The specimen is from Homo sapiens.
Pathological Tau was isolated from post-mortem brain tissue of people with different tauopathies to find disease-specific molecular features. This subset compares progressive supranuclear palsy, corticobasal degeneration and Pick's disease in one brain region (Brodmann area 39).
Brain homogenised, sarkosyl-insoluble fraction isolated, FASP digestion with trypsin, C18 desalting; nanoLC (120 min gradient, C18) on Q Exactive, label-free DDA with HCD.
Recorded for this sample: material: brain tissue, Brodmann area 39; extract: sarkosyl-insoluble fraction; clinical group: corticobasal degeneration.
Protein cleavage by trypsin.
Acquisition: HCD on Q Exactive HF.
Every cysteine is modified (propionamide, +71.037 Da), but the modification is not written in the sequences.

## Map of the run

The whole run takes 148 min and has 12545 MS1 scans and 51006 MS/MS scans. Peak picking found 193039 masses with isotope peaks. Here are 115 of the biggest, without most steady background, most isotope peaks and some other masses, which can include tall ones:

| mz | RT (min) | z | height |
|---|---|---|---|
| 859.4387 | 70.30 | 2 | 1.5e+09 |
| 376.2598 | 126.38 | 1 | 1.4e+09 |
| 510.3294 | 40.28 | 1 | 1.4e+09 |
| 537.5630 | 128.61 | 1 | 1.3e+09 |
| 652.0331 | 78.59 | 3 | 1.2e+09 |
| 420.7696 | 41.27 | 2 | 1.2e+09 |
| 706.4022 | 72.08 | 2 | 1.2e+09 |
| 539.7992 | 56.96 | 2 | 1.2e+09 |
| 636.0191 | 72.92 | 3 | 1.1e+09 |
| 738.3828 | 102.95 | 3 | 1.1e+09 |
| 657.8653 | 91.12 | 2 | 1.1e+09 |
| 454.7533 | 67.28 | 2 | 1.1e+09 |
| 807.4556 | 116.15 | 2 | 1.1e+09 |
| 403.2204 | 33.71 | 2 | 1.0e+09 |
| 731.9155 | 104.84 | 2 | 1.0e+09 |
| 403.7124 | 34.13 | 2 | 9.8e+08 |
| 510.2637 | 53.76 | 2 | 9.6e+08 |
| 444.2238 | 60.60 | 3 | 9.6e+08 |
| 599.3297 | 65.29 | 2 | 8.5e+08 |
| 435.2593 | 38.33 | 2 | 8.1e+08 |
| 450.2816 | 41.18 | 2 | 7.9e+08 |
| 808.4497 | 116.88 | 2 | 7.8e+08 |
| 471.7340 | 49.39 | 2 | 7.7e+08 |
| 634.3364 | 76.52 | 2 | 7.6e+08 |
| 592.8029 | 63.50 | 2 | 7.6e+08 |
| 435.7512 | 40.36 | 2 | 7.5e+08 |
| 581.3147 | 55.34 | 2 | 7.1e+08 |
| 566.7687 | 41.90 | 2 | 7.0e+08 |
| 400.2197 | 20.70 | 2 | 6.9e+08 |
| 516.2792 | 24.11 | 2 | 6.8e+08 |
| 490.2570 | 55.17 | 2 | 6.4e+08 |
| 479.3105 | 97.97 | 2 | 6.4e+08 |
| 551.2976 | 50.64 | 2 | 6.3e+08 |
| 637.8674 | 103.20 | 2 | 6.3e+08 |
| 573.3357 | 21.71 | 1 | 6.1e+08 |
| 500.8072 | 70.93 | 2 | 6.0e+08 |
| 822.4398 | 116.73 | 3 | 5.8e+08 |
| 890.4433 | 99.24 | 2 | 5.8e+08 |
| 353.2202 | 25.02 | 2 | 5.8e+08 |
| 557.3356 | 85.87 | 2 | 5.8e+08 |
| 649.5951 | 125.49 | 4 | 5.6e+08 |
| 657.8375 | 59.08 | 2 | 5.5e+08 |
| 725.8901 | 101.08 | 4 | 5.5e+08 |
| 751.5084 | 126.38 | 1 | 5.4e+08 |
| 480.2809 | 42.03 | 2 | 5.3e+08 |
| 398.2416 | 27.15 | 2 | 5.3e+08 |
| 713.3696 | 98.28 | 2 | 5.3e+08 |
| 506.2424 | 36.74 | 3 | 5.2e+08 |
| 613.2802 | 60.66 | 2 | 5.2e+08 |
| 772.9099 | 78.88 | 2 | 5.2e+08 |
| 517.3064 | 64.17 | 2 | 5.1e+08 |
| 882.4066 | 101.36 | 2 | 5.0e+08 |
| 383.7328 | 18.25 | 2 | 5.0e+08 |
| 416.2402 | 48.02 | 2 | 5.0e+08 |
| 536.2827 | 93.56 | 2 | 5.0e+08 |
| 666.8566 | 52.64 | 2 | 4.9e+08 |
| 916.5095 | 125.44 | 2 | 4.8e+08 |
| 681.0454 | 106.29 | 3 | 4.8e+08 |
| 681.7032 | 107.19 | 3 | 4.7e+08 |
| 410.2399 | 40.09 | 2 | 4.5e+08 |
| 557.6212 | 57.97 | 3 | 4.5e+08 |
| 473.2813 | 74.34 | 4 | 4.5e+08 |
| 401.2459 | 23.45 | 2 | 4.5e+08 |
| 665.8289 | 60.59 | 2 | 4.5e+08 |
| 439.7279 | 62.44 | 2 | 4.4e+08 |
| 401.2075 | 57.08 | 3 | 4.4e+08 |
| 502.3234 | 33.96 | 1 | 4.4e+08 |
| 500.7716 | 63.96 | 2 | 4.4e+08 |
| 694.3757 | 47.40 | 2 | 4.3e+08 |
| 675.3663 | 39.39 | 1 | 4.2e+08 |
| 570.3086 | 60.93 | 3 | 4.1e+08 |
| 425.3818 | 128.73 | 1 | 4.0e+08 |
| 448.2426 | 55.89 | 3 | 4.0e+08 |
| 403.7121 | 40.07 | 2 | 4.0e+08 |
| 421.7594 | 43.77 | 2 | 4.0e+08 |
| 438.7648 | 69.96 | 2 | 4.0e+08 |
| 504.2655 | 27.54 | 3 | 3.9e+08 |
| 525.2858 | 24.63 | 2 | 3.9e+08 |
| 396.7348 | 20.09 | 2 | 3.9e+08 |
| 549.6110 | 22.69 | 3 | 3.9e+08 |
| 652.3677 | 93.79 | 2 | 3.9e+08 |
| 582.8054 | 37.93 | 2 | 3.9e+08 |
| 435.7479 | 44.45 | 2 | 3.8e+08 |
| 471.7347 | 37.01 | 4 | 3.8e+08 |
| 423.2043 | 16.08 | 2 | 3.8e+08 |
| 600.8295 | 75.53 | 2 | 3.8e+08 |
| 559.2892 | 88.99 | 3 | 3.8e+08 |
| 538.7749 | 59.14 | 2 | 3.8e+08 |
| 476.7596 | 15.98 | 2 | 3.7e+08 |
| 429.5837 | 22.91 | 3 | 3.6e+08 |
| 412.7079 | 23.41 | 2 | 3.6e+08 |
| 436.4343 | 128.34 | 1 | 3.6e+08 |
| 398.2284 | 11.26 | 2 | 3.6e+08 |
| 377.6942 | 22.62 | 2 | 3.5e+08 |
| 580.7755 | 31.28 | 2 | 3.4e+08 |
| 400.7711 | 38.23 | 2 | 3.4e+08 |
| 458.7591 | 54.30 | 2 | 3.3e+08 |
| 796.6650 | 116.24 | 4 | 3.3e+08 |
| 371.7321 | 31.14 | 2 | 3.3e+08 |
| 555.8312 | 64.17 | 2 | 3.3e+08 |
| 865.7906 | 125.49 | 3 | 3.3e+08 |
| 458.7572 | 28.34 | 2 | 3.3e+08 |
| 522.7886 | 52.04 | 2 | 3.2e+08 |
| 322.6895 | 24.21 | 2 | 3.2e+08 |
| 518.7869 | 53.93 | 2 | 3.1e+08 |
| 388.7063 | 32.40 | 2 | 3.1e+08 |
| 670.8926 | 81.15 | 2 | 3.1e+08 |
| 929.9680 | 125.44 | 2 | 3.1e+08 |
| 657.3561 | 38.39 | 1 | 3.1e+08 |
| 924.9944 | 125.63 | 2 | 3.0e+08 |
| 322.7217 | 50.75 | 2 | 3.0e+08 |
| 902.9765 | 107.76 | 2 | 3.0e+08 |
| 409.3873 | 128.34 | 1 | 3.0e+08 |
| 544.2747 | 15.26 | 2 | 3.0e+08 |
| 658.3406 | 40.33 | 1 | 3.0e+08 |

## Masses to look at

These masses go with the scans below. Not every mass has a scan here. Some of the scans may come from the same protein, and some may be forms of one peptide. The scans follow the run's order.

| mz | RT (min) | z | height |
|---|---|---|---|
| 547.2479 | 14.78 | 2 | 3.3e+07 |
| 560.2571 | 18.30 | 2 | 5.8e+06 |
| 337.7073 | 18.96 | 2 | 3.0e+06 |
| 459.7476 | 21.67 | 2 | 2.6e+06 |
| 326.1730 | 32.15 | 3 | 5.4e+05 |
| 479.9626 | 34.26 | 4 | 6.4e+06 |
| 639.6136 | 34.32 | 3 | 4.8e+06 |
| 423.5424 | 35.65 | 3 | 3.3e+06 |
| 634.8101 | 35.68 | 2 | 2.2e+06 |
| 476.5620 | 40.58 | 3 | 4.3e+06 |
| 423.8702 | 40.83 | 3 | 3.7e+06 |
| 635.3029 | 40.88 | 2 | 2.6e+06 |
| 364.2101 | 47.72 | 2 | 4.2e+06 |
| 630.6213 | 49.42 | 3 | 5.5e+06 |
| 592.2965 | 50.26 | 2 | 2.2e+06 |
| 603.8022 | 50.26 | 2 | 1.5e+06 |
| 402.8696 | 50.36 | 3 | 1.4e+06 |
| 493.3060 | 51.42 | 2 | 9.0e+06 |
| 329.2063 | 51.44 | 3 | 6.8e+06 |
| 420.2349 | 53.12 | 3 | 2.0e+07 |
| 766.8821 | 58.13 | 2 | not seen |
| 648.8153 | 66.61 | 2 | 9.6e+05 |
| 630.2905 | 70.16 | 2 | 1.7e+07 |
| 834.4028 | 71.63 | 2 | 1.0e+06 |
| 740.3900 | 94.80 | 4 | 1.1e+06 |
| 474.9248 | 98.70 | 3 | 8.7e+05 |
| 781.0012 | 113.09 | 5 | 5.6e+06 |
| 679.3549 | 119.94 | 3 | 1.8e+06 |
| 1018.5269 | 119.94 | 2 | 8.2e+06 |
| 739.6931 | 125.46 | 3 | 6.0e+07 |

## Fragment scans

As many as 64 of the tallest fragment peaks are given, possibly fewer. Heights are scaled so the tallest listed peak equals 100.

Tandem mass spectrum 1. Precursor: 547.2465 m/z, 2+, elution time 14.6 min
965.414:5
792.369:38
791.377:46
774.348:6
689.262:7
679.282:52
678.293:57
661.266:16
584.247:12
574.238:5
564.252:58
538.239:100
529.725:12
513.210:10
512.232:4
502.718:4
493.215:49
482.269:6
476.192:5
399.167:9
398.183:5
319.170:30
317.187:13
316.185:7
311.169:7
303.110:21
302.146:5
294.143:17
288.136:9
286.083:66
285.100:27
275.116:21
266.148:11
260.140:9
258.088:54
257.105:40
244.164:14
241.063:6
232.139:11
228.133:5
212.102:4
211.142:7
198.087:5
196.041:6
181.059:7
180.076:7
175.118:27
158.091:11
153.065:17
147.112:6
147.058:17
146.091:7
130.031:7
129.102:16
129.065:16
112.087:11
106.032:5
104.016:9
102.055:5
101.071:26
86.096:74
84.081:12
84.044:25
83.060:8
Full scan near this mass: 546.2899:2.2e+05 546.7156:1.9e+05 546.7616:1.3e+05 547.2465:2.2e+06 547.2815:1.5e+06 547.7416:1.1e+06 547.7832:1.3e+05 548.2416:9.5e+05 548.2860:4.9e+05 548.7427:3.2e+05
Identified fragments: 538.239 is precursor-H2O++; 86.096 is imm(L/I); 286.083 is b2-NH3; 564.252 is y5; 678.293 is y6; 493.215 is y4; 791.377 is y7; 319.170 is y3; 175.118 is y1; 285.100 is b2-H2O; 101.071 is a1; 84.044 is imm(Q-NH3); 303.110 is b2; 275.116 is a2; 661.266 is y6-NH3; 584.247 is b5-NH3; 158.091 is y1-NH3; 232.139 is y2; 112.087 is imm(R-NH3); 513.210 is b4-NH3; 260.140 is int CL-CO; 399.167 is b3-NH3; 288.136 is int CL; 774.348 is y7-NH3; 398.183 is b3-H2O; 302.146 is y3-NH3; 965.414 is y8; 228.133 is int LN; 476.192 is y4-NH3
Candidate sequences: {"QCLNACSGR": 0.99}

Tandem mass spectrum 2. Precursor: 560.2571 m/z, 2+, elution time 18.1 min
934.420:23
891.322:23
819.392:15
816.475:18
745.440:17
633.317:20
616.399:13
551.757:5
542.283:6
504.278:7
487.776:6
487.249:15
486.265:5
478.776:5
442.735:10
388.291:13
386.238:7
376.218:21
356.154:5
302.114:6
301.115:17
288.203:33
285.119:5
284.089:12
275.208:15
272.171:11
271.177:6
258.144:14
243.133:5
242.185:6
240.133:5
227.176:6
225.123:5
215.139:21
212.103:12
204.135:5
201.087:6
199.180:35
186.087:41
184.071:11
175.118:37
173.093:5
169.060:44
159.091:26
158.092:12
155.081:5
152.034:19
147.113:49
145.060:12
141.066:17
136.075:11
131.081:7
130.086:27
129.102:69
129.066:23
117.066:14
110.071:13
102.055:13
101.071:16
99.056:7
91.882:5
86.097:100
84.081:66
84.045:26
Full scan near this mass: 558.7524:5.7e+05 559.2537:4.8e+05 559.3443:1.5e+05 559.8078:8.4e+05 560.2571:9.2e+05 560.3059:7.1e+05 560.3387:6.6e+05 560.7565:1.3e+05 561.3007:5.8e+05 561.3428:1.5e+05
Identified fragments: 129.102 is y1-H2O; 84.081 is imm(K-NH3); 147.113 is y1; 169.060 is b2-NH3; 186.087 is b2; 130.086 is y1-NH3; 84.045 is imm(E-H2O); 159.091 is imm(W); 934.420 is y7; 376.218 is y3; 633.317 is y5; 301.115 is b3; 101.071 is imm(Q); 487.249 is y4-NH3; 819.392 is y6; 258.144 is y2-NH3; 102.055 is imm(E); 158.092 is a2; 284.089 is b3-NH3; 504.278 is y4; 486.265 is y4-H2O
Candidate sequences: {"GQDWEQTQK": 0.99}
Likely also present: GSGTAEVELKK [z=2] - 145.060 is b2; 275.208 is y2; 388.291 is y3; 616.399 is y5; 745.440 is y6; 816.475 is y7

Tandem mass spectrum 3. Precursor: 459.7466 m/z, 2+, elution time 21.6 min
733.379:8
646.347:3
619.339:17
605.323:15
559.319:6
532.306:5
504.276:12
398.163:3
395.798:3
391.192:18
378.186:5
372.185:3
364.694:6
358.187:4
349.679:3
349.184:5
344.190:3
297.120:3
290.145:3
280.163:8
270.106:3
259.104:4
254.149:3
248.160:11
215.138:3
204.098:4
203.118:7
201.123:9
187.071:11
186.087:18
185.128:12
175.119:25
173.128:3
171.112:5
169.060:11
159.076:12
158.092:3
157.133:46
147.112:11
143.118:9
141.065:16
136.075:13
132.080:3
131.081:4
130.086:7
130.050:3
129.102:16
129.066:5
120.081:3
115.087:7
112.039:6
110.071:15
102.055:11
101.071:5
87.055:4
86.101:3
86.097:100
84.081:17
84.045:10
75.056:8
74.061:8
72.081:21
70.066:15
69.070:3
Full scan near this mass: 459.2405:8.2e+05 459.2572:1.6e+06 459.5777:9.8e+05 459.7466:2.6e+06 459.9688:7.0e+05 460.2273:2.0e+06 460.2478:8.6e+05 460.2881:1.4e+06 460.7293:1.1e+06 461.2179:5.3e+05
Identified fragments: 86.097 is imm(L/I); 84.081 is imm(K-NH3); 619.339 is y6; 129.102 is y1-H2O; 159.076 is a2; 187.071 is b2; 169.060 is b2-H2O; 147.112 is y1; 248.160 is y2; 74.061 is imm(T); 130.086 is y1-NH3; 532.306 is y5; 87.055 is imm(N); 259.104 is int SGN; 372.185 is int ISGN
Candidate sequences: {"ADISGNITK": 0.99}

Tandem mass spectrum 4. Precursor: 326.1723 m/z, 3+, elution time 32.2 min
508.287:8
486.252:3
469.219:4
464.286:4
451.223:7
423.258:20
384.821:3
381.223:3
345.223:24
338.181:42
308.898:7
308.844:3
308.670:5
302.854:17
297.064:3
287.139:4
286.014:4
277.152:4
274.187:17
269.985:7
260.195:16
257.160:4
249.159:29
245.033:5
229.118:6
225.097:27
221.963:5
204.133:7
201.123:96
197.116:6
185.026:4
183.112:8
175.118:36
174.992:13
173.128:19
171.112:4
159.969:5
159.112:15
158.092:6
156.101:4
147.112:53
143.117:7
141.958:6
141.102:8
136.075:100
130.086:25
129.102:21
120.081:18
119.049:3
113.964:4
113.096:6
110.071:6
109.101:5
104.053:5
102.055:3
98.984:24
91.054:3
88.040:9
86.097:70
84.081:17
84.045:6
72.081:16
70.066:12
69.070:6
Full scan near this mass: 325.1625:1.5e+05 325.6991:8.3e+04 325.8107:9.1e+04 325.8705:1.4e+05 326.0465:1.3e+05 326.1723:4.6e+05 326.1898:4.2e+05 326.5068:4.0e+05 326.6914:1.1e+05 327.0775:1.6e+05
Identified fragments: 136.075 is imm(Y); 86.097 is imm(L/I); 338.181 is b3; 175.118 is y1; 225.097 is b2; 345.223 is y3; 274.187 is y2; 72.081 is imm(V); 508.287 is y4; 158.092 is y1-NH3; 110.071 is imm(H); 104.053 is imm(M); 257.160 is y2-NH3; 469.219 is b4
Candidate sequences: {"SHLMYAVR": 0.99}

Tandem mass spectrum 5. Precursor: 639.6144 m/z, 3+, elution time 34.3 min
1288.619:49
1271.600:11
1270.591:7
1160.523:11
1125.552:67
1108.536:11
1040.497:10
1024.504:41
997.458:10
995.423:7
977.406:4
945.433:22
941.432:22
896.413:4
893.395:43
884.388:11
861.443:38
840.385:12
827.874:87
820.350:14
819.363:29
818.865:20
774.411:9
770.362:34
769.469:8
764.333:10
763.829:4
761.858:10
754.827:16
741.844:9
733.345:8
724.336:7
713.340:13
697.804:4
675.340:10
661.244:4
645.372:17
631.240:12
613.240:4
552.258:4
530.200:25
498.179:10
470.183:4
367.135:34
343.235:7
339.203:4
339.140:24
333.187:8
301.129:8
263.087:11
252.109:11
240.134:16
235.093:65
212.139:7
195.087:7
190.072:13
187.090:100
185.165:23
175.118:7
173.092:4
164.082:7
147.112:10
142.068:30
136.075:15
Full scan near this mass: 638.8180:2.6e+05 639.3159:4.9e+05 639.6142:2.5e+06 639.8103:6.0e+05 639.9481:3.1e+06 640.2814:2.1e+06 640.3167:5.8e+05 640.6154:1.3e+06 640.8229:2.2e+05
Identified fragments: 827.874 is y14++; 1125.552 is y9; 235.093 is a2; 1288.619 is y10; 893.395 is y15++; 1024.504 is y8; 861.443 is y7; 367.135 is int N(+0.98)GGH; 770.362 is y13++; 819.363 is y14-NH3++; 818.865 is y14-H2O++; 645.372 is y5; 136.075 is imm(Y); 713.340 is y11++; 263.087 is b2; 1108.536 is y9-NH3; 1271.600 is y10-NH3; 884.388 is y15-H2O++; 252.109 is int GGH; 147.112 is y1; 774.411 is y6; 741.844 is y12++; 733.345 is y12-NH3++; 301.129 is int HY; 1270.591 is y10-H2O; 195.087 is int GH
Candidate sequences: {"MMN(+0.98)GGHYTYSENRVEK": 0.99}

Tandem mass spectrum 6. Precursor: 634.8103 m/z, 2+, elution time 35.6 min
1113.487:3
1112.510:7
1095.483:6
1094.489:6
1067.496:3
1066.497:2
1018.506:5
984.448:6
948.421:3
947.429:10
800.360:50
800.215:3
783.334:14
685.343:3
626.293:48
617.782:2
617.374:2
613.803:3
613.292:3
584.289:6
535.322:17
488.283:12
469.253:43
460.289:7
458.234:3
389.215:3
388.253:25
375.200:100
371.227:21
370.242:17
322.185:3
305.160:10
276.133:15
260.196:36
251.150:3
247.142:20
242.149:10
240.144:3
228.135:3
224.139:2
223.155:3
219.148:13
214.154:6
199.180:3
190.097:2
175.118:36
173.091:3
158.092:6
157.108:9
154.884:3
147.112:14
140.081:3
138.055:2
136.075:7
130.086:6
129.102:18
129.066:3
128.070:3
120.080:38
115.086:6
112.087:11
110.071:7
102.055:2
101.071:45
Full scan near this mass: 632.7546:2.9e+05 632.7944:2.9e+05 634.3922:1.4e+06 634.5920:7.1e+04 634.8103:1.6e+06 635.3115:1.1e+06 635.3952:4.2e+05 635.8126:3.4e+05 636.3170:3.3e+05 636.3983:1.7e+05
Identified fragments: 800.360 is b7; 626.293 is precursor-NH3++; 101.071 is imm(Q); 469.253 is y3; 120.080 is imm(F); 175.118 is y1; 783.334 is b7-NH3; 112.087 is imm(R-NH3); 947.429 is b8; 305.160 is y2-NH3; 157.108 is y1-H2O; 1112.510 is y9; 584.289 is b5; 158.092 is y1-NH3; 984.448 is y8; 1095.483 is y9-NH3; 1094.489 is b9; 322.185 is y2; 1067.496 is a9 isotope; 1066.497 is a9
Candidate sequences: {"RQNGQTDFFR": 0.99}

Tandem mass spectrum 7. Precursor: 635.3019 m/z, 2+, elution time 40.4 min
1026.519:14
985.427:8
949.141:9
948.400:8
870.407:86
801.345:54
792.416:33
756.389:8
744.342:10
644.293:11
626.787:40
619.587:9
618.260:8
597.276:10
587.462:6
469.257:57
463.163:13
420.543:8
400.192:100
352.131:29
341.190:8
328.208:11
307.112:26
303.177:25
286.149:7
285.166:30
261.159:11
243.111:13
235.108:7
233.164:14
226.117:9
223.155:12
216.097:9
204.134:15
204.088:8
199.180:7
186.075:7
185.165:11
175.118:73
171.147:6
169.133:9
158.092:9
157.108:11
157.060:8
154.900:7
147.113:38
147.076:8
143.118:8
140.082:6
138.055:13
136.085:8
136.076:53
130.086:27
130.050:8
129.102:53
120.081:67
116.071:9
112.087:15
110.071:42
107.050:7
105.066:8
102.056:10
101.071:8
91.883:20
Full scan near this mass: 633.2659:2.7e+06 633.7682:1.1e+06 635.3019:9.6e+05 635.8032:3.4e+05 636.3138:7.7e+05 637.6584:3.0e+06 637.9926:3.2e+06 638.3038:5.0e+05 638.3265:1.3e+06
Against scan 6, this peptide measures about 0.98 Da heavier. Shared peaks include scan 6's y1 and y3. Moved by the same mass: that scan's b7 to 801.345, y8 to 985.427.
Identified fragments: 400.192 is b3; 870.407 is y7; 175.118 is y1; 120.081 is imm(F); 469.257 is y3; 801.345 is b7; 626.787 is precursor-NH3++; 285.166 is b2; 112.087 is imm(R-NH3); 157.108 is y1-H2O; 158.092 is y1-NH3; 985.427 is y8; 101.071 is imm(Q)
Candidate sequences: {"RQN(+0.98)GQTDFFR": 0.99}

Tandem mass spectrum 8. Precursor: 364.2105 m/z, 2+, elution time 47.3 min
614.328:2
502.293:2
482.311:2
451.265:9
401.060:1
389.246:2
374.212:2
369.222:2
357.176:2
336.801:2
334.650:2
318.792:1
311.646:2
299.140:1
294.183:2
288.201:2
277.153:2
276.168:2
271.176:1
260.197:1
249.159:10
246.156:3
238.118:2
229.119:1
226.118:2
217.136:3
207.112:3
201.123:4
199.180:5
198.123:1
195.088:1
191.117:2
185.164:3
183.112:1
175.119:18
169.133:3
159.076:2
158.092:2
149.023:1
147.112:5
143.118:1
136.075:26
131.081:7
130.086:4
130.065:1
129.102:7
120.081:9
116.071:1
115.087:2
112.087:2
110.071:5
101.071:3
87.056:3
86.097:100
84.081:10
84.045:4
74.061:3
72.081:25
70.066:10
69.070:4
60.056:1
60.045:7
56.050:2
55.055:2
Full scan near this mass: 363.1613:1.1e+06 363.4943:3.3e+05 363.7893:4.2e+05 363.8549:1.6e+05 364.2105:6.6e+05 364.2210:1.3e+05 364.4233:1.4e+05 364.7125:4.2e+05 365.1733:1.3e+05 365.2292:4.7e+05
Identified fragments: 86.097 is imm(L/I); 175.119 is y1; 70.066 is imm(P); 131.081 is a2; 60.045 is a1; 201.123 is int SL; 112.087 is imm(R-NH3); 158.092 is y1-NH3; 159.076 is b2; 276.168 is y5-H2O++; 482.311 is y4; 369.222 is y3; 183.112 is int SL-H2O
Candidate sequences: {"SASLPPR": 0.80}

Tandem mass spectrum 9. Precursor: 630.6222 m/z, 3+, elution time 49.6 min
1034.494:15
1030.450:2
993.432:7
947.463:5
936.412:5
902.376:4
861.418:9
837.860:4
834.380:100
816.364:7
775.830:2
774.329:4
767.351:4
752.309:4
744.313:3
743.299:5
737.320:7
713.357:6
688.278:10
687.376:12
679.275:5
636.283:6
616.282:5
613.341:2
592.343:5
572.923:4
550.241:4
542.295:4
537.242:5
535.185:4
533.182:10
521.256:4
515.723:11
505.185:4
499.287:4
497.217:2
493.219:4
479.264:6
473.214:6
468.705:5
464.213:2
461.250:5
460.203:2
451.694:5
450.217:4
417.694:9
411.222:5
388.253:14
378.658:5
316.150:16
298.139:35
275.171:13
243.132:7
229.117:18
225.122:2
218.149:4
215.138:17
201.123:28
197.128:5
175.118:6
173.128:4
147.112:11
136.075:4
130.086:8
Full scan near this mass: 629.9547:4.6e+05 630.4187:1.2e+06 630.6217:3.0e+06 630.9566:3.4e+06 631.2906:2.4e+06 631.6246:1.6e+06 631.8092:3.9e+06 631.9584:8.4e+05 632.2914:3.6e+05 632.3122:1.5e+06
Identified fragments: no ion series assigned
Candidate sequences: no peptide assigned

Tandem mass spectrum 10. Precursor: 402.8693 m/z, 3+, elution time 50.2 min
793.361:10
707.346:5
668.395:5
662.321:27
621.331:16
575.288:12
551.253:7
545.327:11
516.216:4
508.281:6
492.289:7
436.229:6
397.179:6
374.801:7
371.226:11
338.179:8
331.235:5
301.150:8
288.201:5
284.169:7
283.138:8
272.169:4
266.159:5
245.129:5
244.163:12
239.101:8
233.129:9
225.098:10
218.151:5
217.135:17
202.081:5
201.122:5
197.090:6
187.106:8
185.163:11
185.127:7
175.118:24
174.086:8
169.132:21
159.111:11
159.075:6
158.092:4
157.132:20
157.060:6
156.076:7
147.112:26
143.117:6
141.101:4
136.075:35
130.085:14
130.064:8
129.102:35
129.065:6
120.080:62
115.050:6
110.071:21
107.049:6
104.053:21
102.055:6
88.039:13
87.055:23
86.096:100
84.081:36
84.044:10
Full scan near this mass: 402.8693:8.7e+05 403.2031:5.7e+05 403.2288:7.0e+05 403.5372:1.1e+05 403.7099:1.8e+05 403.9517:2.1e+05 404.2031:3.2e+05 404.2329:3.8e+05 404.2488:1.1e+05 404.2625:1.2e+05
Identified fragments: 86.096 is imm(L/I); 120.080 is imm(F); 84.081 is imm(K-NH3); 129.102 is y1-H2O; 662.321 is y6; 147.112 is y1; 87.055 is a1; 110.071 is imm(H); 104.053 is imm(M); 217.135 is int LM-CO; 130.085 is y1-NH3; 575.288 is y5; 159.111 is int SV-CO; 225.098 is int SH; 793.361 is y7; 187.106 is int SV; 174.086 is a2; 301.150 is b3; 283.138 is b3-H2O; 284.169 is y2; 397.179 is y7++; 266.159 is y2-H2O; 202.081 is b2; 245.129 is int LM
Candidate sequences: {"NSVLMSGFSHK": 0.99}

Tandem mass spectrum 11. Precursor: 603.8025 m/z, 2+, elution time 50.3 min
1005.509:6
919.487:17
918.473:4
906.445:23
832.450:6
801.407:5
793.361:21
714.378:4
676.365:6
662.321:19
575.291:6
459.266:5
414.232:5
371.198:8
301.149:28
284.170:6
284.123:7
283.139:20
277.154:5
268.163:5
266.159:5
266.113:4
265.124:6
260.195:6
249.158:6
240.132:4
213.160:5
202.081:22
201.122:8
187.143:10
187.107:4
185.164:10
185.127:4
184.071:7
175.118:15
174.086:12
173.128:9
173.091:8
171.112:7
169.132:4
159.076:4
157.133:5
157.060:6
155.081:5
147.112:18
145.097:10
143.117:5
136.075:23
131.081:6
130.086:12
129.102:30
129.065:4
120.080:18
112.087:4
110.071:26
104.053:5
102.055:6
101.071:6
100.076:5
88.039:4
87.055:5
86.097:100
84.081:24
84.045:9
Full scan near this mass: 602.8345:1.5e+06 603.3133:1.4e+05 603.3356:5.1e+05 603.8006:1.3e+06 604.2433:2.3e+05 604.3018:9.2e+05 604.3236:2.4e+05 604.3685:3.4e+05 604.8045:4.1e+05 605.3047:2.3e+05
The same neutral mass as scan 10, in a different charge state and at about the same time. Recurring here: scan 10's b2, b3, y1, y2, y5, y6 and y7.
Identified fragments: 86.097 is imm(L/I); 129.102 is y1-H2O; 301.149 is b3; 110.071 is imm(H); 84.081 is imm(K-NH3); 906.445 is y8; 202.081 is b2; 793.361 is y7; 283.139 is b3-H2O; 662.321 is y6; 147.112 is y1; 120.080 is imm(F); 174.086 is a2; 130.086 is y1-NH3; 185.164 is int VL-CO; 371.198 is y3; 184.071 is b2-H2O; 284.123 is b3-NH3; 284.170 is y2; 575.291 is y5; 1005.509 is y9; 213.160 is int VL; 266.159 is y2-H2O; 87.055 is a1; 104.053 is imm(M); 414.232 is b4; 187.107 is int SV
Candidate sequences: {"NSVLMSGFSHK": 0.99}

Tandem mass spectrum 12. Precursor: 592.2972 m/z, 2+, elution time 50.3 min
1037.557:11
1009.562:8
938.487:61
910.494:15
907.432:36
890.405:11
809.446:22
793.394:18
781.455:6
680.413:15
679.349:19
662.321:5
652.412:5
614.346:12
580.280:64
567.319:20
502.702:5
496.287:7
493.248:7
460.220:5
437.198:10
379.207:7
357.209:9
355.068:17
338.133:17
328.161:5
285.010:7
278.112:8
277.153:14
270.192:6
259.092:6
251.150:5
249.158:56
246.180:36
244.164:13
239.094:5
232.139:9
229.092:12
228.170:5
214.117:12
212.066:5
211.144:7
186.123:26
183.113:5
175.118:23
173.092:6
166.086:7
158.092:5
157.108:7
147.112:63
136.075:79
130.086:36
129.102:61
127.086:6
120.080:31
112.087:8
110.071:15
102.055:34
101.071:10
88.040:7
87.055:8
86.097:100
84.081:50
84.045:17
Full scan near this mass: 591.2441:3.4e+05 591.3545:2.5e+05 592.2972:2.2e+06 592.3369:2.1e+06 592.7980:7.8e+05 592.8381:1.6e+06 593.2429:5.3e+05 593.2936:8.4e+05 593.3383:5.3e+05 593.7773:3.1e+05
Identified fragments: 86.097 is imm(L/I); 136.075 is imm(Y); 580.280 is y5; 249.158 is a2; 907.432 is y8; 120.080 is imm(F); 175.118 is y1; 679.349 is y6; 793.394 is y7; 277.153 is b2; 890.405 is y8-NH3; 232.139 is y2; 112.087 is imm(R-NH3); 87.055 is imm(N); 493.248 is y4; 157.108 is y1-H2O; 379.207 is y3; 662.321 is y6-NH3; 328.161 is int NNV; 158.092 is y1-NH3
Candidate sequences: {"LYNNVSNFGR": 0.99}

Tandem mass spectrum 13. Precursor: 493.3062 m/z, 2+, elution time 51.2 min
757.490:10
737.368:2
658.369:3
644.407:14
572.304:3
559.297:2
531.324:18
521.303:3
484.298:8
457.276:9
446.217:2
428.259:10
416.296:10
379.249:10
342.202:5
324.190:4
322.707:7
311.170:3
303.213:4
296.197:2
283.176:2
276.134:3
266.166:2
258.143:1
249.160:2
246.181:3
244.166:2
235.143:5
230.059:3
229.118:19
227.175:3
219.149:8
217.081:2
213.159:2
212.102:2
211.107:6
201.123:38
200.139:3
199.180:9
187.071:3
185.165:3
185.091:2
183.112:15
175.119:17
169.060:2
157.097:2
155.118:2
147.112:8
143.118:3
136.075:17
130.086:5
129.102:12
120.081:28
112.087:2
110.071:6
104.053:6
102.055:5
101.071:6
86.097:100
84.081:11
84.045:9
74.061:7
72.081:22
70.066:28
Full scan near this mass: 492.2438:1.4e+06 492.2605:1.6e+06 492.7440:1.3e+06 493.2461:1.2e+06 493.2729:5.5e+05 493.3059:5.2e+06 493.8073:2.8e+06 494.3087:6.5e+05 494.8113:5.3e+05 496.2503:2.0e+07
Identified fragments: 86.097 is imm(L/I); 201.123 is a2; 72.081 is imm(V); 229.118 is b2; 531.324 is y4; 175.119 is y1; 644.407 is y5; 84.081 is imm(K-NH3); 757.490 is y6; 416.296 is y3; 379.249 is y6++; 84.045 is imm(E-H2O); 199.180 is int LL-CO; 484.298 is precursor-H2O++; 322.707 is y5++; 211.107 is b2-H2O; 342.202 is b3; 102.055 is a1; 324.190 is b3-H2O; 303.213 is y2; 185.165 is int VL-CO; 227.175 is int LL; 213.159 is int VL; 266.166 is y4++; 112.087 is imm(R-NH3)
Candidate sequences: {"EVLLDIKR": 0.99}

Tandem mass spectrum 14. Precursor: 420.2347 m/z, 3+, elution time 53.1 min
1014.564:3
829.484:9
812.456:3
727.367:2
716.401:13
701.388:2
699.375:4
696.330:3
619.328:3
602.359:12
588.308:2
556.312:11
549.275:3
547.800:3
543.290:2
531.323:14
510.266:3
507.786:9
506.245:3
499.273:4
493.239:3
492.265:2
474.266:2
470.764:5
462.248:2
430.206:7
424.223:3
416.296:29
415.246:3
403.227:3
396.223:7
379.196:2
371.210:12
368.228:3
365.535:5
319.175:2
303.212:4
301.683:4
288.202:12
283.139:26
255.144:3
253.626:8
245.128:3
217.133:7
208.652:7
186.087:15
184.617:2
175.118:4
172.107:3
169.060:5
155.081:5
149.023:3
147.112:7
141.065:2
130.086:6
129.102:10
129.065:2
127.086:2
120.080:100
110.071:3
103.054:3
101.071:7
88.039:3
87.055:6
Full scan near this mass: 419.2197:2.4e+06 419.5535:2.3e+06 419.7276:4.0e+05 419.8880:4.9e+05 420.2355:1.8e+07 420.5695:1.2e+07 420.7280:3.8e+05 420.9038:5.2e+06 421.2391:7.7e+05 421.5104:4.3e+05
Identified fragments: 120.080 is imm(F); 416.296 is y3; 283.139 is int PGQ; 186.087 is int GQ; 531.323 is y4; 716.401 is y6; 371.210 is y10+++; 602.359 is y5; 556.312 is y10++; 129.102 is y1-H2O; 507.786 is y9++; 829.484 is y7; 217.133 is a2; 430.206 is b4; 396.223 is int PGQL; 147.112 is y1; 101.071 is imm(Q); 208.652 is y3++; 87.055 is imm(N); 130.086 is y1-NH3; 155.081 is int PG; 470.764 is y8-NH3++; 699.375 is y6-NH3; 499.273 is y9-NH3++; 303.212 is y2; 301.683 is y5++; 1014.564 is y9; 88.039 is imm(D); 245.128 is b2; 415.246 is y7++; 510.266 is int PGQLN; 812.456 is y7-NH3; 127.086 is int PG-CO; 543.290 is b5
Candidate sequences: {"FPGQLNADLRK": 0.99}

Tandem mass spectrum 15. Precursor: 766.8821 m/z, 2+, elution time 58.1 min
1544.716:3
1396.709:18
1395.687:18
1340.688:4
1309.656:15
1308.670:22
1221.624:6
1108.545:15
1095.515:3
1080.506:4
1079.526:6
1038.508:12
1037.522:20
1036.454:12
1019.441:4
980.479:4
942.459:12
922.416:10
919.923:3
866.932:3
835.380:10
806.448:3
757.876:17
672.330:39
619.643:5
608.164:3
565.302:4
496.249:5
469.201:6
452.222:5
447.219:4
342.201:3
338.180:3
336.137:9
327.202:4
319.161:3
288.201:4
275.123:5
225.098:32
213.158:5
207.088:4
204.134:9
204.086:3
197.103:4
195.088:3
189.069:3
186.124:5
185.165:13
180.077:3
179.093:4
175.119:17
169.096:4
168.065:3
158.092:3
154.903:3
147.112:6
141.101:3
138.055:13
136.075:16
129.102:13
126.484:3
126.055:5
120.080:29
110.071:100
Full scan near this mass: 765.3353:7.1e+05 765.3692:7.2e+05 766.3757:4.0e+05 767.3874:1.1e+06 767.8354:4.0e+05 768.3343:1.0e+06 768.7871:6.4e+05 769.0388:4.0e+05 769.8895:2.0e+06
Identified fragments: 110.071 is imm(H); 225.098 is b2; 1308.670 is y11; 1037.522 is y8; 1395.687 is y12; 175.119 is y1; 757.876 is precursor-H2O++; 136.075 is imm(Y); 1108.545 is y9; 1221.624 is y10; 496.249 is b5; 452.222 is y3; 565.302 is y4; 197.103 is a2; 980.479 is y7; 207.088 is b2-H2O; 806.448 is y6; 158.092 is y1-NH3; 338.180 is y2
Candidate sequences: {"HSSLAGCQIINYR": 0.99}

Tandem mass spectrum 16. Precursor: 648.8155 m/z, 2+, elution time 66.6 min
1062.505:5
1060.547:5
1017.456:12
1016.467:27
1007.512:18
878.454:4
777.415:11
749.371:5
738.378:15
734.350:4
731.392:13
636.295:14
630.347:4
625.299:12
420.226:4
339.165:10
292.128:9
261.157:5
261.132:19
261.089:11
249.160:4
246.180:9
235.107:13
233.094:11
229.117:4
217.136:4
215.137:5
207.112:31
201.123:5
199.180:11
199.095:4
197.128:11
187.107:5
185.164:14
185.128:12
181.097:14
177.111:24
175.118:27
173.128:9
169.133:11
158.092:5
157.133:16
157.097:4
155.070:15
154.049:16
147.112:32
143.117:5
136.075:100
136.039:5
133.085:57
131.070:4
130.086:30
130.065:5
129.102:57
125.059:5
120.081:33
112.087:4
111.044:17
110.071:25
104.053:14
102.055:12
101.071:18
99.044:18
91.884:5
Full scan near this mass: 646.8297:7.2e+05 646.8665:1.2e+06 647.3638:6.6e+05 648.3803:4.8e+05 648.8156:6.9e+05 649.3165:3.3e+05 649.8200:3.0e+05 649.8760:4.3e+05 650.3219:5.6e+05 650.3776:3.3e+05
Identified fragments: 136.075 is imm(Y); 129.102 is y1-H2O; 147.112 is y1; 207.112 is a2; 130.086 is y1-NH3; 101.071 is imm(Q); 636.295 is y5; 235.107 is b2; 292.128 is b3; 1062.505 is y9; 749.371 is y6; 201.123 is y2-NH3; 420.226 is y3
Candidate sequences: {"AYGQQLTDW(+15.99)AK": 0.75}

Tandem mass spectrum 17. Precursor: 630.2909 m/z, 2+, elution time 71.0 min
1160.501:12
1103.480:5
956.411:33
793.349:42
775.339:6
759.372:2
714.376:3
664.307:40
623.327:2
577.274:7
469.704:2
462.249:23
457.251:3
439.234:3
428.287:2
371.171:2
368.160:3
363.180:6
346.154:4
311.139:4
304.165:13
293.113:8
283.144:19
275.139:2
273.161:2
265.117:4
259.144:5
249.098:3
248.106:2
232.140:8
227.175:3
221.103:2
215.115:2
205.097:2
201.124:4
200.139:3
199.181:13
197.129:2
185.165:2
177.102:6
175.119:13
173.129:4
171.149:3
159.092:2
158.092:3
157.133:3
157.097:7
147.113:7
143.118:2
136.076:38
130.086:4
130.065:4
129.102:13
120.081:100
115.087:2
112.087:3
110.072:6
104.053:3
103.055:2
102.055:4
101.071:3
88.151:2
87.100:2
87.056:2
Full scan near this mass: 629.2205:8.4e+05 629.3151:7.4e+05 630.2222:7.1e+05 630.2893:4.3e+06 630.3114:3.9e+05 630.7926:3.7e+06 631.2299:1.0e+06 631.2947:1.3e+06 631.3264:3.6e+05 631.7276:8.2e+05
Identified fragments: 120.081 is imm(F); 793.349 is y7; 664.307 is y6; 136.076 is imm(Y); 956.411 is y8; 462.249 is y4; 283.144 is int FY-CO; 129.102 is a2; 304.165 is b3; 175.119 is y1; 1160.501 is y10; 232.140 is y2; 293.113 is int YE; 157.097 is b2; 577.274 is y5; 363.180 is y3; 775.339 is y7-H2O; 177.102 is int GF-CO; 1103.480 is y9; 311.139 is int FY; 265.117 is int YE-CO; 102.055 is imm(E); 346.154 is y3-NH3; 158.092 is y1-NH3; 104.053 is imm(M); 368.160 is int GFY; 112.087 is imm(R-NH3); 469.704 is y8-H2O++; 205.097 is int GF; 215.115 is y2-NH3
Candidate sequences: {"VGFYESDVMGR": 0.99}

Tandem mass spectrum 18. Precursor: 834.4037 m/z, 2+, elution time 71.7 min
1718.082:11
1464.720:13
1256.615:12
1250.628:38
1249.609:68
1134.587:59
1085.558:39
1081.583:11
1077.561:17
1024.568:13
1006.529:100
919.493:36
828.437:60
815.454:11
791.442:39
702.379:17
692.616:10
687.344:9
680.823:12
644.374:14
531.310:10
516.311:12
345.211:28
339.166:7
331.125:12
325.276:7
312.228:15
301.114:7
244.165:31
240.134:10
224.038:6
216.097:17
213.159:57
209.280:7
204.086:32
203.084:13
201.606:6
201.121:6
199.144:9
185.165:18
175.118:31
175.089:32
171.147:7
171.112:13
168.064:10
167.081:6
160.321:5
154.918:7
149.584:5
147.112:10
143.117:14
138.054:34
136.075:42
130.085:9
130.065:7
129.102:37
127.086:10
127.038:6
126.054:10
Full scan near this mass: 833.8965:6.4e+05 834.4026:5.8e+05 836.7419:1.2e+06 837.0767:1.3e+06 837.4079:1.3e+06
Identified fragments: 1006.529 is y8; 1249.609 is y11; 1134.587 is y10; 213.159 is int VI; 791.442 is y6; 919.493 is y7; 138.054 is HexNAc fragment oxonium; 204.086 is HexNAc oxonium; 175.118 is y1; 185.165 is int VI-CO; 1077.561 is y9; 216.097 is b2; 644.374 is y5; 1464.720 is Y0; 331.125 is b3; 680.823 is y12-NH3++; 516.311 is y4; 168.064 is HexNAc-2H2O oxonium; 301.114 is int QDG
Candidate sequences: {"SQDGASQFQEVIR and O-linked sugar of composition HexNAc1 (+203.079 Da), position not fixed by the fragments": 0.90}

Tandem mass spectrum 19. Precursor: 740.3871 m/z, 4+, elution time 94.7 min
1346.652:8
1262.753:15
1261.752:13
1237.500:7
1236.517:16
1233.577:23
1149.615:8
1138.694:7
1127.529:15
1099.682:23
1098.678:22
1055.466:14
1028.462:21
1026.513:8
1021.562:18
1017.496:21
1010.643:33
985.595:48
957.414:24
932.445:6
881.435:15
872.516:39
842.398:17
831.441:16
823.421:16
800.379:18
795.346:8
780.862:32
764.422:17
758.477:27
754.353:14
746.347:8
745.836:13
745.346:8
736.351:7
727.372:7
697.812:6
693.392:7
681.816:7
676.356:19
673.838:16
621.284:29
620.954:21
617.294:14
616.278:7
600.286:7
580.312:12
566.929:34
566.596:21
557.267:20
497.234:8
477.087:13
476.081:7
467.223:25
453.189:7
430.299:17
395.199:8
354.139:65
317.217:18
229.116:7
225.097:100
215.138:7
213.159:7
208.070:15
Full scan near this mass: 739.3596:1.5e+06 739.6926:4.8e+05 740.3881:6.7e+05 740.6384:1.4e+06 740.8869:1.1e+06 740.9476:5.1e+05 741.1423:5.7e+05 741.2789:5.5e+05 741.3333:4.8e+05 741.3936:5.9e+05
Identified fragments: 225.097 is b2; 354.139 is b3; 985.595 is y10; 872.516 is y9; 566.929 is b15+++ isotope; 780.862 is b14++; 621.284 is b16+++ isotope; 758.477 is y8; 467.223 is b4; 1099.682 is y11 isotope; 1098.678 is y11; 620.954 is b16+++; 566.596 is b15+++; 317.217 is y3; 430.299 is y4; 831.441 is y23+++; 1262.753 is y12 isotope; 881.435 is b24+++; 1261.752 is y12; 497.234 is b13+++; 745.346 is b13++; 795.346 is b7; 215.138 is int TL; 736.351 is b13-H2O++
Candidate sequences: {"SHELPCGHTQTVQAHYILNGGTLLGLK": 0.99}

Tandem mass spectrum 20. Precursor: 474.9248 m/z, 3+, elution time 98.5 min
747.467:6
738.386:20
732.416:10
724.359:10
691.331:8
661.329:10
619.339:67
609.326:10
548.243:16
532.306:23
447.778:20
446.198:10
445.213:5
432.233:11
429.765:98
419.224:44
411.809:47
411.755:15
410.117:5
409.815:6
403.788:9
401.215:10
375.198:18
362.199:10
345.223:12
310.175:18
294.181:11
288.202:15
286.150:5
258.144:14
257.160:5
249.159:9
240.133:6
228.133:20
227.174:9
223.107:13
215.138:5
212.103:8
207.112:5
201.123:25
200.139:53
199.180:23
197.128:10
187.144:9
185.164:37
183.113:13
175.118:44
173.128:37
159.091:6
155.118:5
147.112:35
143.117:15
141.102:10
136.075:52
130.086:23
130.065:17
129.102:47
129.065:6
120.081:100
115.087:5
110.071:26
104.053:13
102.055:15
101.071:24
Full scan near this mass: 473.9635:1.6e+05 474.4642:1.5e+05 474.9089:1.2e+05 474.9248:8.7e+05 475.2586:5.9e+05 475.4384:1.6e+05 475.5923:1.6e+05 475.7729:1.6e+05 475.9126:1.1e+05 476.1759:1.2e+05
Identified fragments: 120.081 is imm(F); 619.339 is y6; 200.139 is a2; 129.102 is y1-H2O; 419.224 is y4; 147.112 is y1; 101.071 is imm(Q); 532.306 is y5; 130.086 is y1-NH3; 228.133 is b2; 375.198 is b3; 310.175 is y6++; 258.144 is y2-NH3; 362.199 is y3; 401.215 is y4-H2O; 732.416 is y7; 691.331 is b6; 445.213 is b4-NH3; 257.160 is y2-H2O
Candidate sequences: {"NLFSQTLSLGSQK": 0.99}

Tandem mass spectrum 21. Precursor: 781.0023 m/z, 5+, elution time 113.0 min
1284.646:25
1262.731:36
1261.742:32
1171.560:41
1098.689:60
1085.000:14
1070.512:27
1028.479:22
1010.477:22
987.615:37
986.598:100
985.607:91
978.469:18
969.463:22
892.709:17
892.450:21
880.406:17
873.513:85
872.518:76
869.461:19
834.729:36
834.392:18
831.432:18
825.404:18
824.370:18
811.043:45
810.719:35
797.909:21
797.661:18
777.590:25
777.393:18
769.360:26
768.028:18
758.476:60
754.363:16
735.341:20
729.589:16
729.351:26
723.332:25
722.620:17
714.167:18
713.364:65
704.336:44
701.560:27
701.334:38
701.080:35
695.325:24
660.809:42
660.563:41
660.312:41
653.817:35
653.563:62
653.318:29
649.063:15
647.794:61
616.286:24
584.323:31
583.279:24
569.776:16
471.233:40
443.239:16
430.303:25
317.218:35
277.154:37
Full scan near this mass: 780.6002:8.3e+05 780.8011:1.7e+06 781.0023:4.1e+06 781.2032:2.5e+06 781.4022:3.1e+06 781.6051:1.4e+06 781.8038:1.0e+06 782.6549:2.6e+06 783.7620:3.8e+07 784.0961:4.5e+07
Identified fragments: 985.607 is y10; 872.518 is y9; 713.364 is b6; 647.794 is b11++; 1098.689 is y11; 758.476 is y8; 704.336 is b12++; 471.233 is b4; 701.334 is b18+++; 834.729 is b22+++ isotope; 317.218 is y3; 810.719 is b21+++; 1261.742 is y12; 584.323 is b5; 430.303 is y4; 695.325 is b12-H2O++; 583.279 is b10++; 1028.479 is b9; 1010.477 is b9-H2O; 831.432 is y23+++; 834.392 is b22+++; 768.028 is b20+++; 443.239 is a4
Candidate sequences: {"SFVHLEPMSHELPCGHTQTVQAHYILNGGTLLGLK at M+2": 0.95}

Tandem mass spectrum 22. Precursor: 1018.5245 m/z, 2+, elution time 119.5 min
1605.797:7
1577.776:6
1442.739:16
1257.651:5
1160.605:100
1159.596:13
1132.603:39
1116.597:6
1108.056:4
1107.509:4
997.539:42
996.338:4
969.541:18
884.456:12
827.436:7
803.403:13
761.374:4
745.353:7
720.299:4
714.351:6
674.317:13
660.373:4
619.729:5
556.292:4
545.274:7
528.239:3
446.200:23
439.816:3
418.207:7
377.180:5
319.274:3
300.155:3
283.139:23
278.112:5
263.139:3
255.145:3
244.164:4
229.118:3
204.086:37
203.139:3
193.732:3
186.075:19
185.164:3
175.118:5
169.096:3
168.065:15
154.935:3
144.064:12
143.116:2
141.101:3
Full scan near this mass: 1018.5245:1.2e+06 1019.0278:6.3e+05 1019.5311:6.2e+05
Identified fragments: 1160.605 is b11; 997.539 is b10; 1132.603 is a11; 446.200 is int YPAN; 283.139 is int PAN; 969.541 is a10; 1442.739 is b14; 803.403 is b15++; 674.317 is int PANYVE; 884.456 is b9; 827.436 is b8; 1605.797 is b15; 545.274 is int PANYV; 1577.776 is y15-NH3; 714.351 is b7; 1257.651 is b12; 377.180 is int NYV; 278.112 is int NY; 761.374 is y7-H2O; 263.139 is int YV; 300.155 is int VEA; 169.096 is int PA; 203.139 is y2; 229.118 is int LD; 141.101 is int PA-CO
Candidate sequences: {"GRLDSGQLGLYPANYVEAI": 0.99}

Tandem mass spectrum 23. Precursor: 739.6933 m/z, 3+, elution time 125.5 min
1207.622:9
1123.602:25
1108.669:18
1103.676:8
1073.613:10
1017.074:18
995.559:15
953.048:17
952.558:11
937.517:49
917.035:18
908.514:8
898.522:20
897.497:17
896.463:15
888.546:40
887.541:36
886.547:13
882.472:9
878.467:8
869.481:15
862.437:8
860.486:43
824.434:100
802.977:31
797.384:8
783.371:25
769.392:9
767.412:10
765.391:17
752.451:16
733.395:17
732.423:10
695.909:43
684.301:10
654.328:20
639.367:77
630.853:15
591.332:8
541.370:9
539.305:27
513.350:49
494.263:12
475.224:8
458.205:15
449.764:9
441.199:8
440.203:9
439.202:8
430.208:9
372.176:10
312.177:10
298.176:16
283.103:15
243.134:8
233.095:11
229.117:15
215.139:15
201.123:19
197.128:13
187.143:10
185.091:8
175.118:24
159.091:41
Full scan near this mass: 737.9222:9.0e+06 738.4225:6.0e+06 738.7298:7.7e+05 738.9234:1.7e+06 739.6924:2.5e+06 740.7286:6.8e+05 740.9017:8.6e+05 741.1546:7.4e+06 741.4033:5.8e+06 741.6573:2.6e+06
Identified fragments: 824.434 is y7; 937.517 is y8; 159.091 is imm(W); 539.305 is y4; 1123.602 is y9; 175.118 is y1; 654.328 is y5; 458.205 is b5-NH3; 767.412 is y6; 312.177 is y2; 475.224 is b5
Candidate sequences: {"VGFGNVEDEFWLGLDNIHR": 0.99}

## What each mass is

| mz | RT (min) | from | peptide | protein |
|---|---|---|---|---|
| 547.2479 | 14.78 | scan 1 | QCLNACSGR | TNR |
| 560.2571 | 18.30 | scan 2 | GQDWEQTQK | NIT1 |
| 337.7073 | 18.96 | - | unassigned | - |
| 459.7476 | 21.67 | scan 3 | ADISGNITK | GLTP |
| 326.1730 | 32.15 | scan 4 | SHLMYAVR | TSC22D1 (or a close relative) |
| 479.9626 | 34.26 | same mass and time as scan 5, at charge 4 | MMN(+0.98)GGHYTYSENRVEK | PARK7 |
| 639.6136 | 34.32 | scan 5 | MMN(+0.98)GGHYTYSENRVEK | PARK7 |
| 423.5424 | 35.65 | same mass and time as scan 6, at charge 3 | RQNGQTDFFR | TNR |
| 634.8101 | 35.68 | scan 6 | RQNGQTDFFR | TNR |
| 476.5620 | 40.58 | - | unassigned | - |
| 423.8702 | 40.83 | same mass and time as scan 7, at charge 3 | RQN(+0.98)GQTDFFR | TNR |
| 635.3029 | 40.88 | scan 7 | RQN(+0.98)GQTDFFR | TNR |
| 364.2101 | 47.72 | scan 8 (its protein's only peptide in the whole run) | SASLPPR (uncertain) | GNAS, if the peptide is right (rests on one peptide) |
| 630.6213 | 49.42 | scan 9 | unassigned | - |
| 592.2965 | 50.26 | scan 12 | LYNNVSNFGR | CLTC |
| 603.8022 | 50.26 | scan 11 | NSVLMSGFSHK | AMPD2 |
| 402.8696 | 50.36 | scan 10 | NSVLMSGFSHK | AMPD2 |
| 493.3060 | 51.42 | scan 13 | EVLLDIKR | PACSIN1 |
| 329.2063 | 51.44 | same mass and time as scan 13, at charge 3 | EVLLDIKR | PACSIN1 |
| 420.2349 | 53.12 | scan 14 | FPGQLNADLRK | TUBB2A (or a close relative) |
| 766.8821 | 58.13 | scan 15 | HSSLAGCQIINYR | CLTC |
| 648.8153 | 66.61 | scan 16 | AYGQQLTDW(+15.99)AK (uncertain) | PACSIN1, if the peptide is right |
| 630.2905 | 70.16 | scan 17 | VGFYESDVMGR | A2M |
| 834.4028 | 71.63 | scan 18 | SQDGASQFQEVIR with O-linked sugar of composition HexNAc1 (+203.079 Da); the site is not settled | UGP2 |
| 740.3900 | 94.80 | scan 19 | SHELPCGHTQTVQAHYILNGGTLLGLK | A2M |
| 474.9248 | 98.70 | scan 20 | NLFSQTLSLGSQK | SIRT2 |
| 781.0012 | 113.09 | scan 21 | SFVHLEPMSHELPCGHTQTVQAHYILNGGTLLGLK at M+2 | A2M |
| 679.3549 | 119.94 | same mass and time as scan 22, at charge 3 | GRLDSGQLGLYPANYVEAI | PACSIN1 |
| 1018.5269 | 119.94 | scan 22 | GRLDSGQLGLYPANYVEAI | PACSIN1 |
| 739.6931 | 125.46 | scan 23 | VGFGNVEDEFWLGLDNIHR | TNR |

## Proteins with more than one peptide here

- Scans 1, 6, 7 and 23: 3 peptides of Tenascin-R (TNR, Q92752). These scans cover residues 296-304, 1183-1192 and 1199-1217 of its 1358 residues.
- Scans 12 and 15: 2 peptides of Clathrin heavy chain 1 (CLTC, Q00610). These scans cover residues 145-157 and 1217-1226 of its 1675 residues.
- Scans 13 and 22: 2 peptides of Protein kinase C and casein kinase substrate in neurons protein 1 (PACSIN1, Q9BY11). These scans cover residues 247-254 and 426-444 of its 444 residues. Scan 16 may belong here too.
- Scans 17, 19 and 21: 3 peptides of Alpha-2-macroglobulin (A2M, P01023). These scans cover residues 457-491 and 705-715 of its 1474 residues.